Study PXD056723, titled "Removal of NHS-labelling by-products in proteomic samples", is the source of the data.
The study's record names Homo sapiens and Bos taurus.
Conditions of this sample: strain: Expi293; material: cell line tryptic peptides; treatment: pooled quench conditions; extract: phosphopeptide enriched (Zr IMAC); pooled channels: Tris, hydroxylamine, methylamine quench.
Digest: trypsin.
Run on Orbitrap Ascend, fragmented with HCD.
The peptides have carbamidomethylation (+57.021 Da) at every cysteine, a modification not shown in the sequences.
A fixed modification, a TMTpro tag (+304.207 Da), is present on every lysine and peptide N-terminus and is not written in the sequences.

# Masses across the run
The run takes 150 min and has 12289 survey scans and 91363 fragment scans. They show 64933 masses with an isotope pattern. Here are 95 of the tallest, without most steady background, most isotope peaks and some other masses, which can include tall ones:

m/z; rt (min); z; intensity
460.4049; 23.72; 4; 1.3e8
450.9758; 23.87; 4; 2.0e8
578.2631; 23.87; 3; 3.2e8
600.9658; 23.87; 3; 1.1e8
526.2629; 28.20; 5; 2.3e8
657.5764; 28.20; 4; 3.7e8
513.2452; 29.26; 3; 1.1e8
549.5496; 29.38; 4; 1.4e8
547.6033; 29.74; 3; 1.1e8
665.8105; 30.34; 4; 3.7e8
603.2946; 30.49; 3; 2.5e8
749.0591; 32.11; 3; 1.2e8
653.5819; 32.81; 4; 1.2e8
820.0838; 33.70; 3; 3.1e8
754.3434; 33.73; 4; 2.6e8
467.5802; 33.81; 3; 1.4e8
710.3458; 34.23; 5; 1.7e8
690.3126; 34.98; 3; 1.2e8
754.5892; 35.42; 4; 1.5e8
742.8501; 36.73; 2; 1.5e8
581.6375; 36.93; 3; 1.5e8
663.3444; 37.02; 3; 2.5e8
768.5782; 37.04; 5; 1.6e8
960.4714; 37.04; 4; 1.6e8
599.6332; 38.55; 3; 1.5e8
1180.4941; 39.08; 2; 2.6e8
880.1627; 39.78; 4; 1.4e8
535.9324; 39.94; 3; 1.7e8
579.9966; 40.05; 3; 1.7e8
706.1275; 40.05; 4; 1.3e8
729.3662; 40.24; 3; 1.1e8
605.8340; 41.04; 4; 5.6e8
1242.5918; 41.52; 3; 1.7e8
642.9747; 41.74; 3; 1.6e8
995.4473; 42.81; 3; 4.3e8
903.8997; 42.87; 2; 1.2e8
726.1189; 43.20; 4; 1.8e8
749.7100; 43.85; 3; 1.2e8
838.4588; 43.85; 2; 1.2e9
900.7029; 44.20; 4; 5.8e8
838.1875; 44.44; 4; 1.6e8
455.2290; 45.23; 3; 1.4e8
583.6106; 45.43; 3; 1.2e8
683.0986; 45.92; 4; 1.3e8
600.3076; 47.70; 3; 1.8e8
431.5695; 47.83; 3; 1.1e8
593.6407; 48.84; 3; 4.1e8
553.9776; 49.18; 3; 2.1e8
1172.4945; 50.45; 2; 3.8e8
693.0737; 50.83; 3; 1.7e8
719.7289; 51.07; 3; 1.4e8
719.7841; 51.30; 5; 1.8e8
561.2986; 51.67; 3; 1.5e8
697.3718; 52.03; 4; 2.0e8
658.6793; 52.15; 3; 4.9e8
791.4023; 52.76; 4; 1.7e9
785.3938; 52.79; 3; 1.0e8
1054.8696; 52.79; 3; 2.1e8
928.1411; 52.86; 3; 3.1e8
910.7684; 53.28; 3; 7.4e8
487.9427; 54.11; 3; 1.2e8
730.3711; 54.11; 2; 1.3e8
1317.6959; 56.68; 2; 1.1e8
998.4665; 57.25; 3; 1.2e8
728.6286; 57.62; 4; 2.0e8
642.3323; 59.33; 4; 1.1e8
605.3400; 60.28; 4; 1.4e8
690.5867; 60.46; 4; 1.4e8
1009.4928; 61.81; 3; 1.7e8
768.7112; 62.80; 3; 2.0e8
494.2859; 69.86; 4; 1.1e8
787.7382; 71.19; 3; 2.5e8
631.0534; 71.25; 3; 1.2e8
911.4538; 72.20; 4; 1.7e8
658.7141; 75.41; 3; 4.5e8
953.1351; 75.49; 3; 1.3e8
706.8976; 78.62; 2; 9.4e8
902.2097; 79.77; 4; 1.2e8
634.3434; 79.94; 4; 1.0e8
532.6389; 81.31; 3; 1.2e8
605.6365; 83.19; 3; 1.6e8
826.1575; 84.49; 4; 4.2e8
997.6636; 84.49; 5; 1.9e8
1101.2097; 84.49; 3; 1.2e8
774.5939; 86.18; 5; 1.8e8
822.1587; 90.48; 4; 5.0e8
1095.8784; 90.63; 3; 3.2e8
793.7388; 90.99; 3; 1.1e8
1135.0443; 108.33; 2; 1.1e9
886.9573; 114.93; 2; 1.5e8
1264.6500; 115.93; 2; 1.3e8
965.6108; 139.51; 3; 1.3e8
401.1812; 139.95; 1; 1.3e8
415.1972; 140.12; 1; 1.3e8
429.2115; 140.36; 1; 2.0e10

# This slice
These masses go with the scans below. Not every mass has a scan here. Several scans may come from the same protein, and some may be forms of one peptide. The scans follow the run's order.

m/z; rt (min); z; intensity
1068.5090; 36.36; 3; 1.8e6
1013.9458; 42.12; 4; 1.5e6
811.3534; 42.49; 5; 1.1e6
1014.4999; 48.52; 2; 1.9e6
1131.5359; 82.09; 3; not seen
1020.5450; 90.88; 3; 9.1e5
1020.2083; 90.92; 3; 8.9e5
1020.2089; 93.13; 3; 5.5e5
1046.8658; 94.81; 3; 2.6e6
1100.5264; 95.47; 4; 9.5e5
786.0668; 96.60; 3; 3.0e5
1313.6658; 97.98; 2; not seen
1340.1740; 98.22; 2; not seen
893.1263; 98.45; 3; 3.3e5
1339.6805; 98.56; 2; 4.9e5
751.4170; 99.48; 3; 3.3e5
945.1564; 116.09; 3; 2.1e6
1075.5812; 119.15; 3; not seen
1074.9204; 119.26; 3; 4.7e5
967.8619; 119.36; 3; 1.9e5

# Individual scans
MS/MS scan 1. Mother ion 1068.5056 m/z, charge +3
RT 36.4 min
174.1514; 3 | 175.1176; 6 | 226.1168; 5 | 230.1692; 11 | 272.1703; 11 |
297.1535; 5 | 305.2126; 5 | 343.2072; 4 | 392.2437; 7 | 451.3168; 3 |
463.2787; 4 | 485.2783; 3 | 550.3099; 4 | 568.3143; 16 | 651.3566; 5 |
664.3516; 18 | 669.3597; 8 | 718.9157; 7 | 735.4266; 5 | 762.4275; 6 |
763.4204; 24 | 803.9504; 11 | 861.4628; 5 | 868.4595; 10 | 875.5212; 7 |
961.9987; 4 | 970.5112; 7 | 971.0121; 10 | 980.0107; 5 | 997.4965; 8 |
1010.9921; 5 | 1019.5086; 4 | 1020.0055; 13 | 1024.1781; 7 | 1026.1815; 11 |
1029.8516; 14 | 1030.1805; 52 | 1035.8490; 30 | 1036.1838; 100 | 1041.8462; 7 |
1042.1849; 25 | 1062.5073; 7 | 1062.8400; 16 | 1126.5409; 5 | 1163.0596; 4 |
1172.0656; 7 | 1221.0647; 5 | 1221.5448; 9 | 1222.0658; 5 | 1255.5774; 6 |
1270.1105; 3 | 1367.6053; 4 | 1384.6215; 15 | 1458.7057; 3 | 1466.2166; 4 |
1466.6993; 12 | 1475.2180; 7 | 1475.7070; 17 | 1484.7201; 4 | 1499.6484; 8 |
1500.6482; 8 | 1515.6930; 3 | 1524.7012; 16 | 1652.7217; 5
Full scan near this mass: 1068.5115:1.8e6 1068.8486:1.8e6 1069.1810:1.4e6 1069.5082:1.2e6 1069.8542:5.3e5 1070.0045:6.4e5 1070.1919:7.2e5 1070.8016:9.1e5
Interpreted peaks:
  175.1176 y1
  226.1168 internal-PQ
  272.1703 y2
  297.1535 internal-PQA
  305.2126 whole tag
  343.2072 y3
  392.2437 b1
  463.2787 b2
  550.3099 b3
  568.3143 y5
  651.3566 y6-H2O
  664.3516 b4
  669.3597 y6
  718.9157 b9++
  735.4266 a5
  762.4275 b10++
  763.4204 b5
  803.9504 b11-H3PO4++
  861.4628 b12-H3PO4++
  868.4595 y8
  997.4965 y9
  1035.8490 p-H3PO4+++
  1036.1838 p-H3PO4+++ isotope
  1062.5073 p-H2O+++
  1062.8400 p-NH3+++
  1126.5409 y10
  1172.0656 y19-H3PO4++
  1221.0647 y19++
  1255.5774 y11
  1367.6053 y12-NH3
  1384.6215 y12
  1466.2166 b23-H3PO4++
  1499.6484 y13
  1500.6482 y13 isotope
Possible peptides:
1) SASNVPSGKST(ph)DEEEEAQTPQAPR (60%)
2) SASNVPSGKS(ph)TDEEEEAQTPQAPR (30%)
3) SASNVPS(ph)GKSTDEEEEAQTPQAPR (5%)
The fragments leave the site open.
From: REST corepressor 3 (RCOR3, Q9P2K3)

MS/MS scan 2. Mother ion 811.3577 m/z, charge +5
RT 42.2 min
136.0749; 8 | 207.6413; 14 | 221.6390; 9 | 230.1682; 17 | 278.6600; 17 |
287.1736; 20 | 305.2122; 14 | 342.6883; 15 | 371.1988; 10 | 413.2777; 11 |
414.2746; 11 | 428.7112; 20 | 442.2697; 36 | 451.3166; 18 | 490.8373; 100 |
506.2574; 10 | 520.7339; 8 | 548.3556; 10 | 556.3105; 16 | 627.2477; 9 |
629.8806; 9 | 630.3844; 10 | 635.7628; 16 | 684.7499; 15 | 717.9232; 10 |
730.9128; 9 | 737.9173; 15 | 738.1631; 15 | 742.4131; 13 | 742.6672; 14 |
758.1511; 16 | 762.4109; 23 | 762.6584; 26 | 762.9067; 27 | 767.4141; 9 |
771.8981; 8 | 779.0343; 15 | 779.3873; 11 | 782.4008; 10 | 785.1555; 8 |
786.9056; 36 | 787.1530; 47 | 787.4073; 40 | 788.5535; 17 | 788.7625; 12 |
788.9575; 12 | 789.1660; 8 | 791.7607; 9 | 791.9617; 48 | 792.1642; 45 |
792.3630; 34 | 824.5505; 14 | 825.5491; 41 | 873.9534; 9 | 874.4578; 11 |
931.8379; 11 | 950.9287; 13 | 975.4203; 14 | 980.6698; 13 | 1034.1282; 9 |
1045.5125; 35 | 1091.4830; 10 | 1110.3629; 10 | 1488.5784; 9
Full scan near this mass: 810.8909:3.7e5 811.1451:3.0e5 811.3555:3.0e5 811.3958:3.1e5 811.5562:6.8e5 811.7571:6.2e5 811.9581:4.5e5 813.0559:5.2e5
Interpreted peaks:
  136.0749 imm Y
  221.6390 b1++
  278.6600 b2++
  305.2122 whole tag
  342.6883 b3++
  371.1988 b4++
  414.2746 a1
  428.7112 b5++
  442.2697 b1
  451.3166 y1
  490.8373 y3++
  520.7339 b7-H3PO4++
  548.3556 y4++
  556.3105 b2
  629.8806 y5++
  630.3844 y5++ isotope
  635.7628 b9-H3PO4++
  684.7499 b9++
  730.9128 y7++
  791.7607 p-H3PO4^5
  873.9534 y10++
  874.4578 y10++ isotope
  980.6698 y3
  1045.5125 y13++
Possible peptides:
1) HNQGDS(ph)DDDVEETHPMDGNDSDYDPKK (99%)
From: REST corepressor 3 (RCOR3, Q9P2K3)

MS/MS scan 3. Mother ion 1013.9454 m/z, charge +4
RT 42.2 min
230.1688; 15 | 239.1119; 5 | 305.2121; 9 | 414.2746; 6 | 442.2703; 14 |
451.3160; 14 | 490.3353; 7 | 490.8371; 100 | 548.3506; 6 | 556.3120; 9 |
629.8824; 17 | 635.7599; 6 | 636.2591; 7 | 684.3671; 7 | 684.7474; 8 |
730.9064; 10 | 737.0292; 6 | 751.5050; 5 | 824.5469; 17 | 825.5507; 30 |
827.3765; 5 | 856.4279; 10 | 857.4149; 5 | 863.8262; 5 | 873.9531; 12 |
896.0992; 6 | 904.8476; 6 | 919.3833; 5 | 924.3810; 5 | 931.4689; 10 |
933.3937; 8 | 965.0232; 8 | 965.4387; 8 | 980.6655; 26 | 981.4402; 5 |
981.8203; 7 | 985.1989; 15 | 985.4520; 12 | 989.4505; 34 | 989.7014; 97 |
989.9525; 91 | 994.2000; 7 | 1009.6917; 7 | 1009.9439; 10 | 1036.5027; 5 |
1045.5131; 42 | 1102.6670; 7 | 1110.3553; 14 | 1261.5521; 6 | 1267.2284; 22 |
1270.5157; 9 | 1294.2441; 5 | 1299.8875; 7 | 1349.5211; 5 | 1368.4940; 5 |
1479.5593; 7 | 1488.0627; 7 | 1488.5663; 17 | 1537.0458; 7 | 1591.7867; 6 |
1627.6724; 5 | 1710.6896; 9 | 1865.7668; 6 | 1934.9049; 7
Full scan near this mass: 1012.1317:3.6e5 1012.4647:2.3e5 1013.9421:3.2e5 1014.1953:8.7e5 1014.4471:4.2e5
Same neutral mass as scan 2, in a different charge state and at about the same time. Recurring here: scan 2's y1, y3, y3++, y4++, y5++, y7++, y10++ and y13++.
Interpreted peaks:
  239.1119 internal-TH
  305.2121 whole tag
  414.2746 a1
  442.2703 b1
  451.3160 y1
  490.8371 y3++
  548.3506 y4++
  556.3120 b2
  629.8824 y5++
  635.7599 b9-H3PO4++
  636.2591 b9-H3PO4++ isotope
  684.3671 b3
  684.7474 b9++
  730.9064 y7++
  873.9531 y10++
  904.8476 b13-H2O++
  931.4689 y11++
  933.3937 b14-H3PO4++
  980.6655 y3
  989.4505 p-H3PO4++++
  989.7014 p-H3PO4++++ isotope
  989.9525 p-H3PO4++++ 2nd isotope
  1009.6917 p-NH3++++
  1009.9439 p-NH3++++ isotope
  1036.5027 y13-H2O++
  1045.5131 y13++
  1270.5157 b9-H3PO4
  1368.4940 b9
  1488.0627 b24-H3PO4++
  1488.5663 b24-H3PO4++ isotope
  1537.0458 b24++
  1627.6724 b12-H3PO4
  1865.7668 b14-H3PO4
Possible peptides:
1) HNQGDS(ph)DDDVEETHPMDGNDSDYDPKK (99%)
From: REST corepressor 3 (RCOR3, Q9P2K3)

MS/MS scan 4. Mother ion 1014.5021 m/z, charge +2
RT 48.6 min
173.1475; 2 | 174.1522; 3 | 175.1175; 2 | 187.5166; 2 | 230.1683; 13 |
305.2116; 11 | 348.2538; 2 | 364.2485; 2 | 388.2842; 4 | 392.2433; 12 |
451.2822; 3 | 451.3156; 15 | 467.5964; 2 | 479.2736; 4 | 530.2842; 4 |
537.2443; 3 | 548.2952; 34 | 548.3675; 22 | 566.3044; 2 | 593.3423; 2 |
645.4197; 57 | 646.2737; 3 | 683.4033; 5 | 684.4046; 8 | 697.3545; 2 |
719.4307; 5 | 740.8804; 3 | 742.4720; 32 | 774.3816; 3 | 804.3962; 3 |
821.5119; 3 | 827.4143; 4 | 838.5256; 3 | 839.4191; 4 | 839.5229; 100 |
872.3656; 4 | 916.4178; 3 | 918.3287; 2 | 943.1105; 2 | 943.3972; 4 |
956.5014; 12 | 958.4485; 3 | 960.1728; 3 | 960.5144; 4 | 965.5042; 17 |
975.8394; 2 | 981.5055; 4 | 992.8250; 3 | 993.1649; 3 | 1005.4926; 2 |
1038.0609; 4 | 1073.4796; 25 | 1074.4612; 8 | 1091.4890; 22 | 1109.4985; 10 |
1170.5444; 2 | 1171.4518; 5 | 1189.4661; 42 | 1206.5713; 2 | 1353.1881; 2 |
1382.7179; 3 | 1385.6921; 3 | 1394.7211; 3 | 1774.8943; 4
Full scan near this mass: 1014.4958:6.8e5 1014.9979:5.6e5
Interpreted peaks:
  305.2116 whole tag
  364.2485 a1
  392.2433 b1
  451.2822 a2
  451.3156 y1
  479.2736 b2
  548.2952 b3-H3PO4
  548.3675 y2
  645.4197 y3
  646.2737 b3
  742.4720 y4
  774.3816 b5-H3PO4
  839.5229 y5
  872.3656 b5
  943.3972 b6
  965.5042 p-H3PO4++
  1005.4926 p-H2O++
  1091.4890 b8-H3PO4
  1171.4518 b8-H2O
  1189.4661 b8
  1382.7179 y10
Possible peptides:
1) SSS(ph)PEAMDPPPPK (98%)
From: Zinc finger protein 580 (ZNF580, Q9UK33)

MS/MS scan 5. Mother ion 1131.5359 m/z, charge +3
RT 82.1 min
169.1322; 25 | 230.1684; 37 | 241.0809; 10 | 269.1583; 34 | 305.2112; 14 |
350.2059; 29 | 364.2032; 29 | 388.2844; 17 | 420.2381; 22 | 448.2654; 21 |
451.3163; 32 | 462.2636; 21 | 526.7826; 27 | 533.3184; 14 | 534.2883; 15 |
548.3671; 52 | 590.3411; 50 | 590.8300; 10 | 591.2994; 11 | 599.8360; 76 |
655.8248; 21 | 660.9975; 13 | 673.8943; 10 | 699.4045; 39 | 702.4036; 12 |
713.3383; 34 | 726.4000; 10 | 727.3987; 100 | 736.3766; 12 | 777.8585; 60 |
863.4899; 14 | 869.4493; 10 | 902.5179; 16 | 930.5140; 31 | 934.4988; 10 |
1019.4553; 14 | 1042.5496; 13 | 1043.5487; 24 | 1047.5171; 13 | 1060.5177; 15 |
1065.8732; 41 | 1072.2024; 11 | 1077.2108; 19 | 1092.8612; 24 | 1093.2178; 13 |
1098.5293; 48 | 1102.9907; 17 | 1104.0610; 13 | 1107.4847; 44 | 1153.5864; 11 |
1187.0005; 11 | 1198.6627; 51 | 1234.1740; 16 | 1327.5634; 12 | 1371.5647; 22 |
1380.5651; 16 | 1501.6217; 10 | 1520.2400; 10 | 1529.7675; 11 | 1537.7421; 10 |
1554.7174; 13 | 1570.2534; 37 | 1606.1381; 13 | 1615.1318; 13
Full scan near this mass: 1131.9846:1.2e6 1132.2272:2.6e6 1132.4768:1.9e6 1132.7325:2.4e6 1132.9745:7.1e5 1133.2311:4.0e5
Interpreted peaks:
  451.3163 y1
  673.8943 y5-NH3++
  863.4899 b5
  1098.5293 p-H3PO4+++
  1554.7174 b11
Possible peptides:
1) LETNTTECGDEDDEDKLT(ph)WK picked at isotope +1 (15%)
2) LETNTT(ph)ECGDEDDEDKLTWK picked at isotope +1 (10%)
The fragments leave the site open.
From: Anoctamin-2 (ANO2, Q9NQ90), if the peptide is right

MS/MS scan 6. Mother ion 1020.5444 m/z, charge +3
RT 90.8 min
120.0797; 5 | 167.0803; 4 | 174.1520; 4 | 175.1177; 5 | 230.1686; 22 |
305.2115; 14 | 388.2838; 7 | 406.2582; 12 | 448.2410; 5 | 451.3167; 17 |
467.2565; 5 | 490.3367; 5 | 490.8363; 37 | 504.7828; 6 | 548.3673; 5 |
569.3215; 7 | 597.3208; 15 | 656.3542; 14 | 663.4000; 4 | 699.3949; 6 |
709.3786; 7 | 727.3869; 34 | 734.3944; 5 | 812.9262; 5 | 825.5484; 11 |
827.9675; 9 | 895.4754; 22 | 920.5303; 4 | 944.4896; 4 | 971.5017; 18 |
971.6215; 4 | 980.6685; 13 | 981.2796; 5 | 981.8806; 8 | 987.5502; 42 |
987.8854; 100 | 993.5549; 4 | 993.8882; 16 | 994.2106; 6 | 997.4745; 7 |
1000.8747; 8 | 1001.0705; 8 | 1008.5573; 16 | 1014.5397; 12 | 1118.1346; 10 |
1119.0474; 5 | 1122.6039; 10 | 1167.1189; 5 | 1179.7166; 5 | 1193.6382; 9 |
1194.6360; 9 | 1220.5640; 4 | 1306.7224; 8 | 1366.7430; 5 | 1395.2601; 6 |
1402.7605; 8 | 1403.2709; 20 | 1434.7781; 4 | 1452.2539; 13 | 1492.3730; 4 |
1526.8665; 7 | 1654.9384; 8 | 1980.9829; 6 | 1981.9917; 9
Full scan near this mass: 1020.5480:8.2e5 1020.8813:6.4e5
Interpreted peaks:
  120.0797 imm F
  305.2115 whole tag
  406.2582 b1
  451.3167 y1
  467.2565 internal-PAINA
  490.8363 y3++
  569.3215 b2
  656.3542 b3
  663.4000 y6-H3PO4++
  699.3949 a4
  709.3786 b4-H2O
  727.3869 b4
  812.9262 y9++
  827.9675 y10-H3PO4++
  895.4754 b6
  980.6685 y3
  987.5502 p-H3PO4+++
  987.8854 p-H3PO4+++ isotope
  1008.5573 b7
  1014.5397 p-NH3+++
  1122.6039 b8
  1193.6382 b9
  1194.6360 b9 isotope
  1306.7224 b10
  1434.7781 b11
  1526.8665 y9-H3PO4
  1654.9384 y10-H3PO4
  1980.9829 b17-H3PO4
  1981.9917 b17-H3PO4 isotope
Possible peptides:
1) TYSAPAINAIQGGSFES(ph)PKK picked at isotope +1 (98%)
From: Oxysterol-binding protein-related protein 3 (OSBPL3, Q9H4L5)

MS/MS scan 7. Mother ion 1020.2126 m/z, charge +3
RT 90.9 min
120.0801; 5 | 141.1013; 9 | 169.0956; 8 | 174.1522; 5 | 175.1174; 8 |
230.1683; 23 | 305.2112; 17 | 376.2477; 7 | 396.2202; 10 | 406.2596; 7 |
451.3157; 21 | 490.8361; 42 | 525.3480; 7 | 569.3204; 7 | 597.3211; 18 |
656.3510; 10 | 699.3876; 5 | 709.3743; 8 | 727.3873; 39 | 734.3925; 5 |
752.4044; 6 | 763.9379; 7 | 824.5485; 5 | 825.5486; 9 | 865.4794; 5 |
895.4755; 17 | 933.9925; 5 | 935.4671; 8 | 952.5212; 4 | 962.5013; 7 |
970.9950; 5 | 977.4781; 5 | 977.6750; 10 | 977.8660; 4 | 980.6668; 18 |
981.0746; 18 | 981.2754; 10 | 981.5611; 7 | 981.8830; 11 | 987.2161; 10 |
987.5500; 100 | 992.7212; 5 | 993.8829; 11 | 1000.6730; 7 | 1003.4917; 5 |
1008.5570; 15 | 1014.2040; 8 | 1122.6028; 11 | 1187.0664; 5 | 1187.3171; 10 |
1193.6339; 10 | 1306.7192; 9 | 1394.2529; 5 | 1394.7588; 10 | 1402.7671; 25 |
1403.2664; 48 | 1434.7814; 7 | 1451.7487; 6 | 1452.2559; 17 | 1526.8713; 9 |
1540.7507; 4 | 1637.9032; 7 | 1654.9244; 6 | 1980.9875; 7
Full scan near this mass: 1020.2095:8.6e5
Interpreted peaks:
  120.0801 imm F
  141.1013 internal-AP-CO
  169.0956 internal-AP
  305.2112 whole tag
  396.2202 internal-PAIN
  406.2596 b1
  451.3157 y1
  490.8361 y3++
  525.3480 y4-H3PO4++
  569.3204 b2
  656.3510 b3
  699.3876 a4
  709.3743 b4-H2O
  727.3873 b4
  763.9379 y9-H3PO4++
  895.4755 b6
  980.6668 y3
  987.5500 p-H3PO4+++
  1008.5570 b7
  1014.2040 p-H2O+++
  1122.6028 b8
  1193.6339 b9
  1306.7192 b10
  1434.7814 b11
  1526.8713 y9-H3PO4
  1654.9244 y10-H3PO4
  1980.9875 b17-H3PO4
Possible peptides:
1) TYSAPAINAIQGGSFES(ph)PKK (98%)
From: Oxysterol-binding protein-related protein 3 (OSBPL3, Q9H4L5)

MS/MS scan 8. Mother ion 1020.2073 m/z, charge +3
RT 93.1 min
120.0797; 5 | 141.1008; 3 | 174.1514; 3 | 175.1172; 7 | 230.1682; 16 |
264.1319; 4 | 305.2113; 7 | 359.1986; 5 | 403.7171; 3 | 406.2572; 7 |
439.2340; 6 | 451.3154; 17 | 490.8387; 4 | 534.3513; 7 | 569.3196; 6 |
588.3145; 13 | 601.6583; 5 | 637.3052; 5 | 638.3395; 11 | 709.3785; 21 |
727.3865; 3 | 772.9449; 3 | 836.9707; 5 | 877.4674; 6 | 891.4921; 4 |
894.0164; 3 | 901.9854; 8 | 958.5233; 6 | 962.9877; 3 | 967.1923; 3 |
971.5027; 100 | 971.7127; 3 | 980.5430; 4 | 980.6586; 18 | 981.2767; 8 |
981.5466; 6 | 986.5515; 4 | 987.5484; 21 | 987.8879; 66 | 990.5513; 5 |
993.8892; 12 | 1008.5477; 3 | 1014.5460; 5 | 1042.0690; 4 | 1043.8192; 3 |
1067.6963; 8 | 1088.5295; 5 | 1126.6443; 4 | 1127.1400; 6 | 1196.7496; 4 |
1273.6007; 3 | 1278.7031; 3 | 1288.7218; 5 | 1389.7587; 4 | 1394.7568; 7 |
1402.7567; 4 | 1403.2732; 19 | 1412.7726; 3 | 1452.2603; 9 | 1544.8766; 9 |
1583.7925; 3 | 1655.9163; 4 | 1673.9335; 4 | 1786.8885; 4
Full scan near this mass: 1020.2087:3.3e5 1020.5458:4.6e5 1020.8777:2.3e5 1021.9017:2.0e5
Same precursor as scan 7, but 2 min later. A modification may sit on another residue here, which would move the fragments between the two sites. Shared peaks include that scan's b1, b2, y1, y3 and y3++.
Interpreted peaks:
  120.0797 imm F
  305.2113 whole tag
  406.2572 b1
  451.3154 y1
  490.8387 y3++
  534.3513 y4++
  569.3196 b2
  638.3395 b3-H3PO4
  709.3785 b4-H3PO4
  772.9449 y9++
  836.9707 y10++
  877.4674 b6-H3PO4
  980.6586 y3
  987.5484 p-H3PO4+++
  987.8879 p-H3PO4+++ isotope
  990.5513 b7-H3PO4
  1067.6963 y4
  1088.5295 b7
  1126.6443 y16++
  1127.1400 y16++ isotope
  1273.6007 b9
  1544.8766 y9
  1655.9163 y10-NH3
Possible peptides:
1) TYS(ph)APAINAIQGGSFESPKK (99%)
From: Oxysterol-binding protein-related protein 3 (OSBPL3, Q9H4L5)

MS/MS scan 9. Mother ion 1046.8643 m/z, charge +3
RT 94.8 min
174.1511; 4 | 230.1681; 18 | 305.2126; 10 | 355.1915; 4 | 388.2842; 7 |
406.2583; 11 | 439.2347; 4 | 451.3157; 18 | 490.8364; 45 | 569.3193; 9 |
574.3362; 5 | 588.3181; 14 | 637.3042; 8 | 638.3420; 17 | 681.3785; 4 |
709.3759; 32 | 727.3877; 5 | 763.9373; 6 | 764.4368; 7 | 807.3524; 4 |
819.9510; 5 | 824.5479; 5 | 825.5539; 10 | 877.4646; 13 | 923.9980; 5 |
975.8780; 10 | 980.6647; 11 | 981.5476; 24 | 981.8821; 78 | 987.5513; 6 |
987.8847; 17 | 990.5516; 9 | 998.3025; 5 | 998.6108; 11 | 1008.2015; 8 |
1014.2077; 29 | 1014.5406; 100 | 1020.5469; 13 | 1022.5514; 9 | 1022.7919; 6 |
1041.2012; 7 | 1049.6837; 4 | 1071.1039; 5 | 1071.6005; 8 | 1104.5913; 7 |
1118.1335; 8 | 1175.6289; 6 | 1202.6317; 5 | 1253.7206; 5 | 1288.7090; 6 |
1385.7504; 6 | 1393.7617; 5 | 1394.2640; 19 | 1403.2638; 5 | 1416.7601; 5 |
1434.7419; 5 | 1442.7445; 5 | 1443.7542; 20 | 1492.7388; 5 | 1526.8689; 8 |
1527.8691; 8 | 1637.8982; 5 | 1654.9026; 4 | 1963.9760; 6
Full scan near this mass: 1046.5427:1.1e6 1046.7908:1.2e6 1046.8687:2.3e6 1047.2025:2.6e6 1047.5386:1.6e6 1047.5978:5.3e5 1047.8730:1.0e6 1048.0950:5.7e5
Relative to scan 7, this peptide measures about 79.96 Da heavier. Recurring here: that scan's b1, b2, y1, y3 and y3++. Shifted by that mass: scan 7's b4 to 807.3524.
Interpreted peaks:
  305.2126 whole tag
  406.2583 b1
  451.3157 y1
  490.8364 y3++
  569.3193 b2
  574.3362 y4++
  638.3420 b3-H3PO4
  709.3759 b4-H3PO4
  763.9373 y9-H3PO4++
  764.4368 y9-H3PO4++ isotope
  807.3524 b4
  877.4646 b6-H3PO4
  980.6647 y3
  990.5516 b7-H3PO4
  1014.2077 p-H3PO4+++
  1014.5406 p-H3PO4+++ isotope
  1049.6837 y4-H3PO4
  1104.5913 b8-H3PO4
  1175.6289 b9-H3PO4
  1288.7090 b10-H3PO4
  1416.7601 b11-H3PO4
  1526.8689 y9-H3PO4
  1527.8691 y9-H3PO4 isotope
Possible peptides:
1) TYS(ph)APAINAIQGGSFES(ph)PKK (98%)
From: Oxysterol-binding protein-related protein 3 (OSBPL3, Q9H4L5)

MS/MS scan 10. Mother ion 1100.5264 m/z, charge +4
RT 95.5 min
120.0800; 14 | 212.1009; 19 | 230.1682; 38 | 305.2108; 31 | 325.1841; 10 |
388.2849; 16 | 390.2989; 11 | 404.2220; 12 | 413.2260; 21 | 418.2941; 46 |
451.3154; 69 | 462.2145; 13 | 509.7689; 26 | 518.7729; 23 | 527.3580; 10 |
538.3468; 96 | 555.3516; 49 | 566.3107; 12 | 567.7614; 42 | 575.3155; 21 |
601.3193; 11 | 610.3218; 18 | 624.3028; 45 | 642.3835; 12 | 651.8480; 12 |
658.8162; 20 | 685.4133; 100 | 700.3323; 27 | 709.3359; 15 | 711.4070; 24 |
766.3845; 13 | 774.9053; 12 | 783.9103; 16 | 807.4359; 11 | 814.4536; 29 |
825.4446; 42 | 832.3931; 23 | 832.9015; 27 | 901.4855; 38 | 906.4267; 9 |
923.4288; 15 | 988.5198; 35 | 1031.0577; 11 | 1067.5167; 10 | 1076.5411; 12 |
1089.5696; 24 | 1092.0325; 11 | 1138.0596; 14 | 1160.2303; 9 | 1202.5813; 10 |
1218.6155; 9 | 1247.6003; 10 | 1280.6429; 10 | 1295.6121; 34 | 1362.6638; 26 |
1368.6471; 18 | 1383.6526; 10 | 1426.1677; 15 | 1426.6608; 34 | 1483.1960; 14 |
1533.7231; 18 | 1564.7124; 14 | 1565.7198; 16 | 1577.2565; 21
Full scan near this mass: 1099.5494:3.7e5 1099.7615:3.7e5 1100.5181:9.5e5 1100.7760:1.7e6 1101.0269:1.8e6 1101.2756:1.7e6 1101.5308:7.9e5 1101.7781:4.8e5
Interpreted peaks:
  120.0800 imm F
  212.1009 internal-NP
  305.2108 whole tag
  325.1841 internal-PNL
  390.2989 a1
  413.2260 b5-H3PO4++
  418.2941 b1
  451.3154 y1
  462.2145 b5++
  518.7729 b7-H3PO4++
  527.3580 a2
  538.3468 y2
  555.3516 b2
  567.7614 b7++
  575.3155 b8-H3PO4++
  624.3028 b8++
  642.3835 b3
  658.8162 b9-H2O++
  685.4133 y3
  709.3359 b10-H2O++
  711.4070 b4-H3PO4
  814.4536 y4
  825.4446 b5-H3PO4
  832.3931 b12++
  832.9015 b12++ isotope
  901.4855 y5
  923.4288 b5
  988.5198 y6
  1089.5696 y7
  1218.6155 y8
  1247.6003 b8
  1362.6638 y10
  1368.6471 y19++
  1426.1677 y20++
  1426.6608 y20++ isotope
  1564.7124 y12
  1565.7198 y12 isotope
Possible peptides:
1) LHSS(ph)NPNLSTLDFGEEKNYSDGSETSSEFSK (90%)
2) LHS(ph)SNPNLSTLDFGEEKNYSDGSETSSEFSK (5%)
The fragments leave the site open.
From: Oxysterol-binding protein-related protein 3 (OSBPL3, Q9H4L5)

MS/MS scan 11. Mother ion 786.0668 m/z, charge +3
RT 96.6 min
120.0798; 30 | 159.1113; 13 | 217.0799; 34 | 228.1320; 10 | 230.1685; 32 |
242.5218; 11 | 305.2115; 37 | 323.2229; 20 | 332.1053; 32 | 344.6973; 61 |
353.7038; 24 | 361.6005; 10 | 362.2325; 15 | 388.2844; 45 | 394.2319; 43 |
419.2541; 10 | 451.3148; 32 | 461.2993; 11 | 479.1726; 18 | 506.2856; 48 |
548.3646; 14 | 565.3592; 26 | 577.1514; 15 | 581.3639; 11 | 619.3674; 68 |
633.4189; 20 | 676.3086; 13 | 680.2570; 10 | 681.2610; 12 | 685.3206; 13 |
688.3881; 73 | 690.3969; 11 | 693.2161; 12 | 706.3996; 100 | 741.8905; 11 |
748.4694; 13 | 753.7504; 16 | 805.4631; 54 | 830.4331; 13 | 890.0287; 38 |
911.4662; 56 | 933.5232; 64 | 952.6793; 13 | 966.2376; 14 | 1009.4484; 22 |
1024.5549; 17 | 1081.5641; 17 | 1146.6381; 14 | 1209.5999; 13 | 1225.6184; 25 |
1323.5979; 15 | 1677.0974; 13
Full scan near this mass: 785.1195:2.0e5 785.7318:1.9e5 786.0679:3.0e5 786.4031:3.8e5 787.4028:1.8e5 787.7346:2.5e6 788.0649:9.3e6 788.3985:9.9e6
Interpreted peaks: nothing assigned
Possible peptides: no peptide assigned

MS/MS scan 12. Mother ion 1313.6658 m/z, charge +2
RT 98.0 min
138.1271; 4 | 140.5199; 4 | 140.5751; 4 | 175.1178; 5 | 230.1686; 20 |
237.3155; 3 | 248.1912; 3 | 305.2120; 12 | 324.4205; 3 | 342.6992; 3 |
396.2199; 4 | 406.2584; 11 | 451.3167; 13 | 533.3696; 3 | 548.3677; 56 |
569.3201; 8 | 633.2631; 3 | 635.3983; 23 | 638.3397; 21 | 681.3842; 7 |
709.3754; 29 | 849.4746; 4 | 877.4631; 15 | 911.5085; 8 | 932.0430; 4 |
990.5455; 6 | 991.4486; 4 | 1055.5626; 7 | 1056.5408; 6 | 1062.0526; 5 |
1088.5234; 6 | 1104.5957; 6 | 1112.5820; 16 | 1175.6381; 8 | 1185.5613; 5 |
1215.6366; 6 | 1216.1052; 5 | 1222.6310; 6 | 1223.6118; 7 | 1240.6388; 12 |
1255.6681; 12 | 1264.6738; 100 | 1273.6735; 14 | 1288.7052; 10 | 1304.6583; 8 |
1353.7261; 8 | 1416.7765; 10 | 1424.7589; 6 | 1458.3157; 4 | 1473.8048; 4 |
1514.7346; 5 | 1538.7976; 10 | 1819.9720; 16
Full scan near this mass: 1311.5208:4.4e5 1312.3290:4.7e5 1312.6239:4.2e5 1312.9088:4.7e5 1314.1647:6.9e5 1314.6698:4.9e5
Compared with scan 8, the neutral mass is about 432.28 Da lighter. The peaks in common include scan 8's b1, b2, b7 and y1. Moved by the same mass: scan 8's y3 to 548.3677 (y2 here), y4 to 635.3983 (y3 here), y9 to 1112.5820 (y8 here).
Interpreted peaks:
  305.2120 whole tag
  396.2199 internal-PAIN
  406.2584 b1
  451.3167 y1
  548.3677 y2
  569.3201 b2
  635.3983 y3
  638.3397 b3-H3PO4
  709.3754 b4-H3PO4
  877.4631 b6-H3PO4
  911.5085 y5
  990.5455 b7-H3PO4
  1055.5626 y7
  1062.0526 y18-H3PO4++
  1088.5234 b7
  1104.5957 b8-H3PO4
  1112.5820 y8
  1175.6381 b9-H3PO4
  1222.6310 y9-H2O
  1223.6118 y9-NH3
  1240.6388 y9
  1264.6738 p-H3PO4++
  1288.7052 b10-H3PO4
  1304.6583 p-H2O++
  1353.7261 y10
  1416.7765 b11-H3PO4
  1424.7589 y11
  1514.7346 b11
  1538.7976 y12
  1819.9720 y15
Possible peptides:
1) TYS(ph)APAINAIQGGSFESPK (99%)
From: Oxysterol-binding protein-related protein 3 (OSBPL3, Q9H4L5)

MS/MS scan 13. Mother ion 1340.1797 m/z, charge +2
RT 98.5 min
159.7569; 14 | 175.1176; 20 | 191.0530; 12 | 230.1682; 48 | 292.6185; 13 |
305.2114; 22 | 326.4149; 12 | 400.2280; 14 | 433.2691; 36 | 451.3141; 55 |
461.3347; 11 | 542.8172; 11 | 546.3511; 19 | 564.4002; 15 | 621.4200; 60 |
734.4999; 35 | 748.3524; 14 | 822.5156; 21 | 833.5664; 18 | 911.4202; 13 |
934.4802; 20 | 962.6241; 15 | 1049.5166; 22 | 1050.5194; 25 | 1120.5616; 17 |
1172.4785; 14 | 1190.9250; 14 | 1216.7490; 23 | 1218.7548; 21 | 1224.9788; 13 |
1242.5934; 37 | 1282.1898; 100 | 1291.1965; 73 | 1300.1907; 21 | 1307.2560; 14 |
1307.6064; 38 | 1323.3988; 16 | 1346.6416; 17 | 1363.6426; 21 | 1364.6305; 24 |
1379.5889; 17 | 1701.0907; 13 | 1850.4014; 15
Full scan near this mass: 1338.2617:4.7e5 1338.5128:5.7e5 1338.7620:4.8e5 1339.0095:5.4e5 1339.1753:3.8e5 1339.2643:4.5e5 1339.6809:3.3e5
Interpreted peaks:
  305.2114 whole tag
  433.2691 b1
  451.3141 y1
  546.3511 b2
  564.4002 y2
  621.4200 y3
  734.4999 y4
  833.5664 y5
  934.4802 b5
  1049.5166 b6
  1050.5194 b6 isotope
  1120.5616 b7
  1216.7490 y9
  1363.6426 b10-H3PO4
Possible peptides:
1) QLMEQDASSS(ph)PSAQVIGLK picked at isotope +2 (55%)
2) QLMEQDAS(ph)SSPSAQVIGLK picked at isotope +2 (20%)
3) QLMEQDASS(ph)SPSAQVIGLK picked at isotope +2 (20%)
The fragments leave the site open.
From: Oxysterol-binding protein-related protein 3 (OSBPL3, Q9H4L5)

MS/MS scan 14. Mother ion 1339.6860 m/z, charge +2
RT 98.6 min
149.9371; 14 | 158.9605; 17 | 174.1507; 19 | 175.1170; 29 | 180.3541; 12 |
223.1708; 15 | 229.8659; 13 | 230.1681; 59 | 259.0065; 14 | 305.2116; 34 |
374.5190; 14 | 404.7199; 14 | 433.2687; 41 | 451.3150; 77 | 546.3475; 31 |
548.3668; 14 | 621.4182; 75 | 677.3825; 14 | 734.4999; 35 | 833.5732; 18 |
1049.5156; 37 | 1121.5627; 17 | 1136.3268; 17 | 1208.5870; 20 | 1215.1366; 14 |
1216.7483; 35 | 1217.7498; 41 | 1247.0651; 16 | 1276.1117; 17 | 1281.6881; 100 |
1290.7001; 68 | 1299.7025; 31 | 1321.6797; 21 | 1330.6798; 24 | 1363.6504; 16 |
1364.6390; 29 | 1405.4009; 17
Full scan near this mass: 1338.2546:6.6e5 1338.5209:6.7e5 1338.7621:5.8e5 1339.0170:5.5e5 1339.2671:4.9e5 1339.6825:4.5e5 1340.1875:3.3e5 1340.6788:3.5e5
Interpreted peaks:
  305.2116 whole tag
  433.2687 b1
  451.3150 y1
  546.3475 b2
  621.4182 y3
  677.3825 b3
  734.4999 y4
  833.5732 y5
  1049.5156 b6
  1216.7483 y9
  1217.7498 y9 isotope
Possible peptides:
1) QLMEQDASSS(ph)PSAQVIGLK picked at isotope +1 (55%)
2) QLMEQDAS(ph)SSPSAQVIGLK picked at isotope +1 (20%)
3) QLMEQDASS(ph)SPSAQVIGLK picked at isotope +1 (15%)
The fragments leave the site open.
From: Oxysterol-binding protein-related protein 3 (OSBPL3, Q9H4L5)

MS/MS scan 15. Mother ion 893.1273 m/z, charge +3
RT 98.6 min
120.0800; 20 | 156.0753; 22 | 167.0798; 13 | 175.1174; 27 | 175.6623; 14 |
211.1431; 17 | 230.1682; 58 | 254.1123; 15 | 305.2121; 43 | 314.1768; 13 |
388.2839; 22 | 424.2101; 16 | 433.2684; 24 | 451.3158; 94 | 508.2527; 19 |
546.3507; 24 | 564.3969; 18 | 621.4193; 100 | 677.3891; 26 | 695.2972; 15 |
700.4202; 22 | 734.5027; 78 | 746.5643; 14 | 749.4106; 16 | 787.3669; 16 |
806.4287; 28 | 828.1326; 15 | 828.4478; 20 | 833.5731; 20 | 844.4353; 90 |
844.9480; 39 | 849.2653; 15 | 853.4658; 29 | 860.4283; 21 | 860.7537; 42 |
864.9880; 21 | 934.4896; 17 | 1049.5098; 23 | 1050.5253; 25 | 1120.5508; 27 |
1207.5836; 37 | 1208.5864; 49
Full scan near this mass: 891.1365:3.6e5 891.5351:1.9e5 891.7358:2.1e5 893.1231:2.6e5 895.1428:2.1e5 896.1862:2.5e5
Interpreted peaks:
  305.2121 whole tag
  433.2684 b1
  451.3158 y1
  546.3507 b2
  564.3969 y2
  621.4193 y3
  677.3891 b3
  734.5027 y4
  806.4287 b4
  833.5731 y5
  934.4896 b5
  1049.5098 b6
  1120.5508 b7
  1207.5836 b8
  1208.5864 b8 isotope
Possible peptides:
1) QLMEQDASSS(ph)PSAQVIGLK (70%)
2) QLMEQDASSSPS(ph)AQVIGLK (20%)
3) QLMEQDASS(ph)SPSAQVIGLK (5%)
The fragments leave the site open.
From: Oxysterol-binding protein-related protein 3 (OSBPL3, Q9H4L5)

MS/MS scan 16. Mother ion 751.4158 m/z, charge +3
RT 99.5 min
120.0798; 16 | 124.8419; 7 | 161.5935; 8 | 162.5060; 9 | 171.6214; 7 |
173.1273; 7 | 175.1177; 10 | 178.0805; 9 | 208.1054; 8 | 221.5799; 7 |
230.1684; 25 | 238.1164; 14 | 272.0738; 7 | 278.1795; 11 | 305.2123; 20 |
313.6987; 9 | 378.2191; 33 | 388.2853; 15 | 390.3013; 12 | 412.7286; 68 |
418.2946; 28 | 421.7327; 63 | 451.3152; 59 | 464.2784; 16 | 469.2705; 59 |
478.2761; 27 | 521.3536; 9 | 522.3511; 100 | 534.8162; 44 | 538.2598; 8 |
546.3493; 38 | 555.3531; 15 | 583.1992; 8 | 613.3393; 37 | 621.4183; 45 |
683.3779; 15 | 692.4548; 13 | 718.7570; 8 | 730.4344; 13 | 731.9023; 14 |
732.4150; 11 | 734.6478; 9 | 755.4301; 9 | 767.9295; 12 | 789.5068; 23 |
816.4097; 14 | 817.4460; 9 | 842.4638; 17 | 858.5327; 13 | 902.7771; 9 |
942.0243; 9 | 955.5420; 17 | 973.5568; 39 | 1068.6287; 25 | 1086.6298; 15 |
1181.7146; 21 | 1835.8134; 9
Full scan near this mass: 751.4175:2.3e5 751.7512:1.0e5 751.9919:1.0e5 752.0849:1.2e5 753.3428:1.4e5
Interpreted peaks:
  278.1795 b2++
  305.2123 whole tag
  313.6987 b3++
  378.2191 b4++
  390.3013 a1
  412.7286 b5-H2O++
  418.2946 b1
  421.7327 b5++
  451.3152 y1
  469.2705 b6-H2O++
  478.2761 b6++
  522.3511 y2
  534.8162 b7++
  555.3531 b2
  621.4183 y3
  683.3779 b10-H3PO4++
  692.4548 y4
  718.7570 p-H3PO4+++
  731.9023 b11-H3PO4++
  755.4301 b4
  789.5068 y5
  816.4097 b12++
  842.4638 b5
  858.5327 y6-H3PO4
  955.5420 b6
  973.5568 y7-H3PO4
  1068.6287 b7
  1086.6298 y8-H3PO4
  1181.7146 b8
Possible peptides:
1) IHAESLLLDS(ph)PAVAK (99%)
From: Oxysterol-binding protein-related protein 3 (OSBPL3, Q9H4L5)

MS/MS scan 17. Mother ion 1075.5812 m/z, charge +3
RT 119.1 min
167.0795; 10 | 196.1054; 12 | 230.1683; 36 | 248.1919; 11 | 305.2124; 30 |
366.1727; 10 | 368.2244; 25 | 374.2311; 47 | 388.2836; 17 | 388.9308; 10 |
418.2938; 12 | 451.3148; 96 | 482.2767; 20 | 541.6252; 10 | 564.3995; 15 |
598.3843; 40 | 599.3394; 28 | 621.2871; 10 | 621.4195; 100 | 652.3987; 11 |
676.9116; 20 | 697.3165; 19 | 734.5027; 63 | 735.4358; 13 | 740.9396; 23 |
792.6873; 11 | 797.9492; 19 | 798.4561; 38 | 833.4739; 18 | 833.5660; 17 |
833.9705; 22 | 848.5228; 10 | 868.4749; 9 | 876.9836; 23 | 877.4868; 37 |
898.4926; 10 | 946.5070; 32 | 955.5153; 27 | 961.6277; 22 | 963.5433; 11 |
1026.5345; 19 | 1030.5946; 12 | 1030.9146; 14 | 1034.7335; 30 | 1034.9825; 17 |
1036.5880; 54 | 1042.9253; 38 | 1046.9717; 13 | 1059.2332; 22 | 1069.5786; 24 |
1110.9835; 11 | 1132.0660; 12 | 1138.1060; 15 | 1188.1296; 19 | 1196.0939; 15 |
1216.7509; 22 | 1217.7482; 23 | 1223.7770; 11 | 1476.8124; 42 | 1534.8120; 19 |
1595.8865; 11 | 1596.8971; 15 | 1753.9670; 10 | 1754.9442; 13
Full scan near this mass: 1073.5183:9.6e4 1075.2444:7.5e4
Interpreted peaks:
  305.2124 whole tag
  418.2938 b1
  451.3148 y1
  564.3995 y2
  621.4195 y3
  652.3987 y10++
  676.9116 b6++
  734.5027 y4
  740.9396 b7++
  798.4561 b8++
  833.5660 y5
  833.9705 b9++
  868.4749 b10-H2O++
  877.4868 b10++
  955.5153 b12-H3PO4++
  961.6277 y6
  1069.5786 p-NH3+++
  1132.0660 b15++
  1196.0939 b16++
  1216.7509 y9
  1217.7482 y9 isotope
  1223.7770 b5
  1595.8865 b8
  1596.8971 b8 isotope
  1753.9670 b10
Possible peptides:
1) LKQ(deam)LMEQDASS(ph)SPSAQVIGLK picked at isotope +1 (80%)
2) LKQLMEQ(deam)DASS(ph)SPSAQVIGLK picked at isotope +1 (5%)
From: Oxysterol-binding protein-related protein 3 (OSBPL3, Q9H4L5)

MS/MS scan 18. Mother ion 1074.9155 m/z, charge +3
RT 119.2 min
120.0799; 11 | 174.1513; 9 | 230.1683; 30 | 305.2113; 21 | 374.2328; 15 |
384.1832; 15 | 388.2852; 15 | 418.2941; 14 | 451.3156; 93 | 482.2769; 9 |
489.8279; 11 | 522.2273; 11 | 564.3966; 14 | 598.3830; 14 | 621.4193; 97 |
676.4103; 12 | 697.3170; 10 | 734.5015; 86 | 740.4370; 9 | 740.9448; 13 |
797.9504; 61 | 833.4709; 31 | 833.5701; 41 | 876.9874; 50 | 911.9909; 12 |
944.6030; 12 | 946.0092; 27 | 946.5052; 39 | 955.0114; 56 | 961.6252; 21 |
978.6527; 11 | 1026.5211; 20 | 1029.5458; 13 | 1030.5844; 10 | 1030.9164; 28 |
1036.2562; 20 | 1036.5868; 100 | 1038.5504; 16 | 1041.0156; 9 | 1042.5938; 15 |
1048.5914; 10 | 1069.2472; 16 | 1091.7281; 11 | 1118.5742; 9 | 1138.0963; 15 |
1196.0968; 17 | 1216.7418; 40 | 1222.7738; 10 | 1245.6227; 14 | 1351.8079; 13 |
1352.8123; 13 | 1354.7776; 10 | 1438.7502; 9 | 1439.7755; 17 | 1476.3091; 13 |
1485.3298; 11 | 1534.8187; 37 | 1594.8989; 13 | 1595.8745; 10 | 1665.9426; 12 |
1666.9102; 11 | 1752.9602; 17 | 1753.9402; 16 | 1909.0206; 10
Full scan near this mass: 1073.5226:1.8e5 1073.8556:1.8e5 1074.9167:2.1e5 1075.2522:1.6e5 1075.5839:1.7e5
Interpreted peaks:
  305.2113 whole tag
  384.1832 internal-PSAQ
  418.2941 b1
  451.3156 y1
  489.8279 b3++
  564.3966 y2
  621.4193 y3
  676.4103 b6++
  734.5015 y4
  740.4370 b7++
  740.9448 b7++ isotope
  797.9504 b8++
  833.4709 b9++
  833.5701 y5
  876.9874 b10++
  911.9909 b11-NH3++
  944.6030 y6-NH3
  955.0114 b12-H3PO4++
  961.6252 y6
  978.6527 b3
  1069.2472 p-NH3+++
  1091.7281 b4
  1138.0963 y19-H3PO4++
  1216.7418 y9
  1222.7738 b5
  1351.8079 b6
  1352.8123 b6 isotope
  1594.8989 b8
  1665.9426 b9
  1752.9602 b10
  1909.0206 b12-H3PO4
Possible peptides:
1) LKQLMEQDASSS(ph)PSAQVIGLK (90%)
2) LKQLMEQDASS(ph)SPSAQVIGLK (10%)
The fragments leave the site open.
From: Oxysterol-binding protein-related protein 3 (OSBPL3, Q9H4L5)

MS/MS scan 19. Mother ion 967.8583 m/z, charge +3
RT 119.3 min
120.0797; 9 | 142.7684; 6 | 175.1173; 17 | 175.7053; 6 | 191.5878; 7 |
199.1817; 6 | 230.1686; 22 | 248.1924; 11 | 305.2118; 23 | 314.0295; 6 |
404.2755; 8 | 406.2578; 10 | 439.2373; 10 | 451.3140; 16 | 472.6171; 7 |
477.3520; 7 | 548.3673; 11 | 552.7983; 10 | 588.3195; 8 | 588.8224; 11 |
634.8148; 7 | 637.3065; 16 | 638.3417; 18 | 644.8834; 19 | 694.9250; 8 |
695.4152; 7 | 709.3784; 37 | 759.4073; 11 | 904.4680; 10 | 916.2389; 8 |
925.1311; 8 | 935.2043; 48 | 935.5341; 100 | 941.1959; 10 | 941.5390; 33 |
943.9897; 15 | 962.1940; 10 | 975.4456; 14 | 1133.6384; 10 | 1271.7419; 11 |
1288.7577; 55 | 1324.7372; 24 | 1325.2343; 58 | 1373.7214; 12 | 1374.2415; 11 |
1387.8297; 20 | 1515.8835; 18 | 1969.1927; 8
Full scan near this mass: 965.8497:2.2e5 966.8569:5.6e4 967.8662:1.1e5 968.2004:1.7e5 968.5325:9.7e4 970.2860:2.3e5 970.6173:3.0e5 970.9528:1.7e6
Interpreted peaks:
  120.0797 imm F
  175.1173 y1
  305.2118 whole tag
  406.2578 b1
  638.3417 b3-H3PO4
  644.8834 y9++
  709.3784 b4-H3PO4
  759.4073 y7
  935.2043 p-H3PO4+++
  935.5341 p-H3PO4+++ isotope
  975.4456 b6
  1271.7419 y9-NH3
  1288.7577 y9
  1387.8297 y10
  1515.8835 y11
Possible peptides:
1) TYS(ph)APAINAIQVPKPFSGPVR (90%)
From: a variant or close relative of Oxysterol-binding protein-related protein 3 (OSBPL3, Q9H4L5)

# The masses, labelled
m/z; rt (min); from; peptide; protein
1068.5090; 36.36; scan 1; SASNVPSGKST(ph)DEEEEAQTPQAPR (site uncertain); RCOR3
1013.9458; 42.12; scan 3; HNQGDS(ph)DDDVEETHPMDGNDSDYDPKK; RCOR3
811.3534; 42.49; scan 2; HNQGDS(ph)DDDVEETHPMDGNDSDYDPKK; RCOR3
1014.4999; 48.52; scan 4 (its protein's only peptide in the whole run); SSS(ph)PEAMDPPPPK; ZNF580 (rests on one peptide)
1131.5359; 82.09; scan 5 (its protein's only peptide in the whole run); LETNTTECGDEDDEDKLT(ph)WK picked at isotope +1 (only a guess); ANO2, if the peptide is right (rests on one peptide)
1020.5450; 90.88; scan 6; TYSAPAINAIQGGSFES(ph)PKK picked at isotope +1; OSBPL3
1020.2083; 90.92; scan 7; TYSAPAINAIQGGSFES(ph)PKK; OSBPL3
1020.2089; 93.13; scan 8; TYS(ph)APAINAIQGGSFESPKK; OSBPL3
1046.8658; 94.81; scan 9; TYS(ph)APAINAIQGGSFES(ph)PKK; OSBPL3
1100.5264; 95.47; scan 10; LHSS(ph)NPNLSTLDFGEEKNYSDGSETSSEFSK (site uncertain); OSBPL3
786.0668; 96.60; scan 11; unknown; -
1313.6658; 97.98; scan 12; TYS(ph)APAINAIQGGSFESPK; OSBPL3
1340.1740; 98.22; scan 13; QLMEQDASSS(ph)PSAQVIGLK picked at isotope +2 (site uncertain); OSBPL3
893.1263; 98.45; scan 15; QLMEQDASSS(ph)PSAQVIGLK (site uncertain); OSBPL3
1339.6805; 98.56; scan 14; QLMEQDASSS(ph)PSAQVIGLK picked at isotope +1 (site uncertain); OSBPL3
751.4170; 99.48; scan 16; IHAESLLLDS(ph)PAVAK; OSBPL3
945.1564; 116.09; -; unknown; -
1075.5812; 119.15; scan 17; LKQ(deam)LMEQDASS(ph)SPSAQVIGLK picked at isotope +1 (uncertain); OSBPL3
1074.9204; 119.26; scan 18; LKQLMEQDASSS(ph)PSAQVIGLK (site uncertain); OSBPL3
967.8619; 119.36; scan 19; TYS(ph)APAINAIQVPKPFSGPVR; a variant or close relative of OSBPL3

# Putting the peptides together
- Scans 1, 2 and 3: 2 peptides of REST corepressor 3 (RCOR3, Q9P2K3). These scans cover residues 151-177 and 366-389 of its 495 residues.
- Scans 6, 7, 8, 9, 10, 12, 13, 14, 15, 16, 17, 18 and 19: 7 peptides of Oxysterol-binding protein-related protein 3 (OSBPL3, Q9H4L5) or of its close relatives.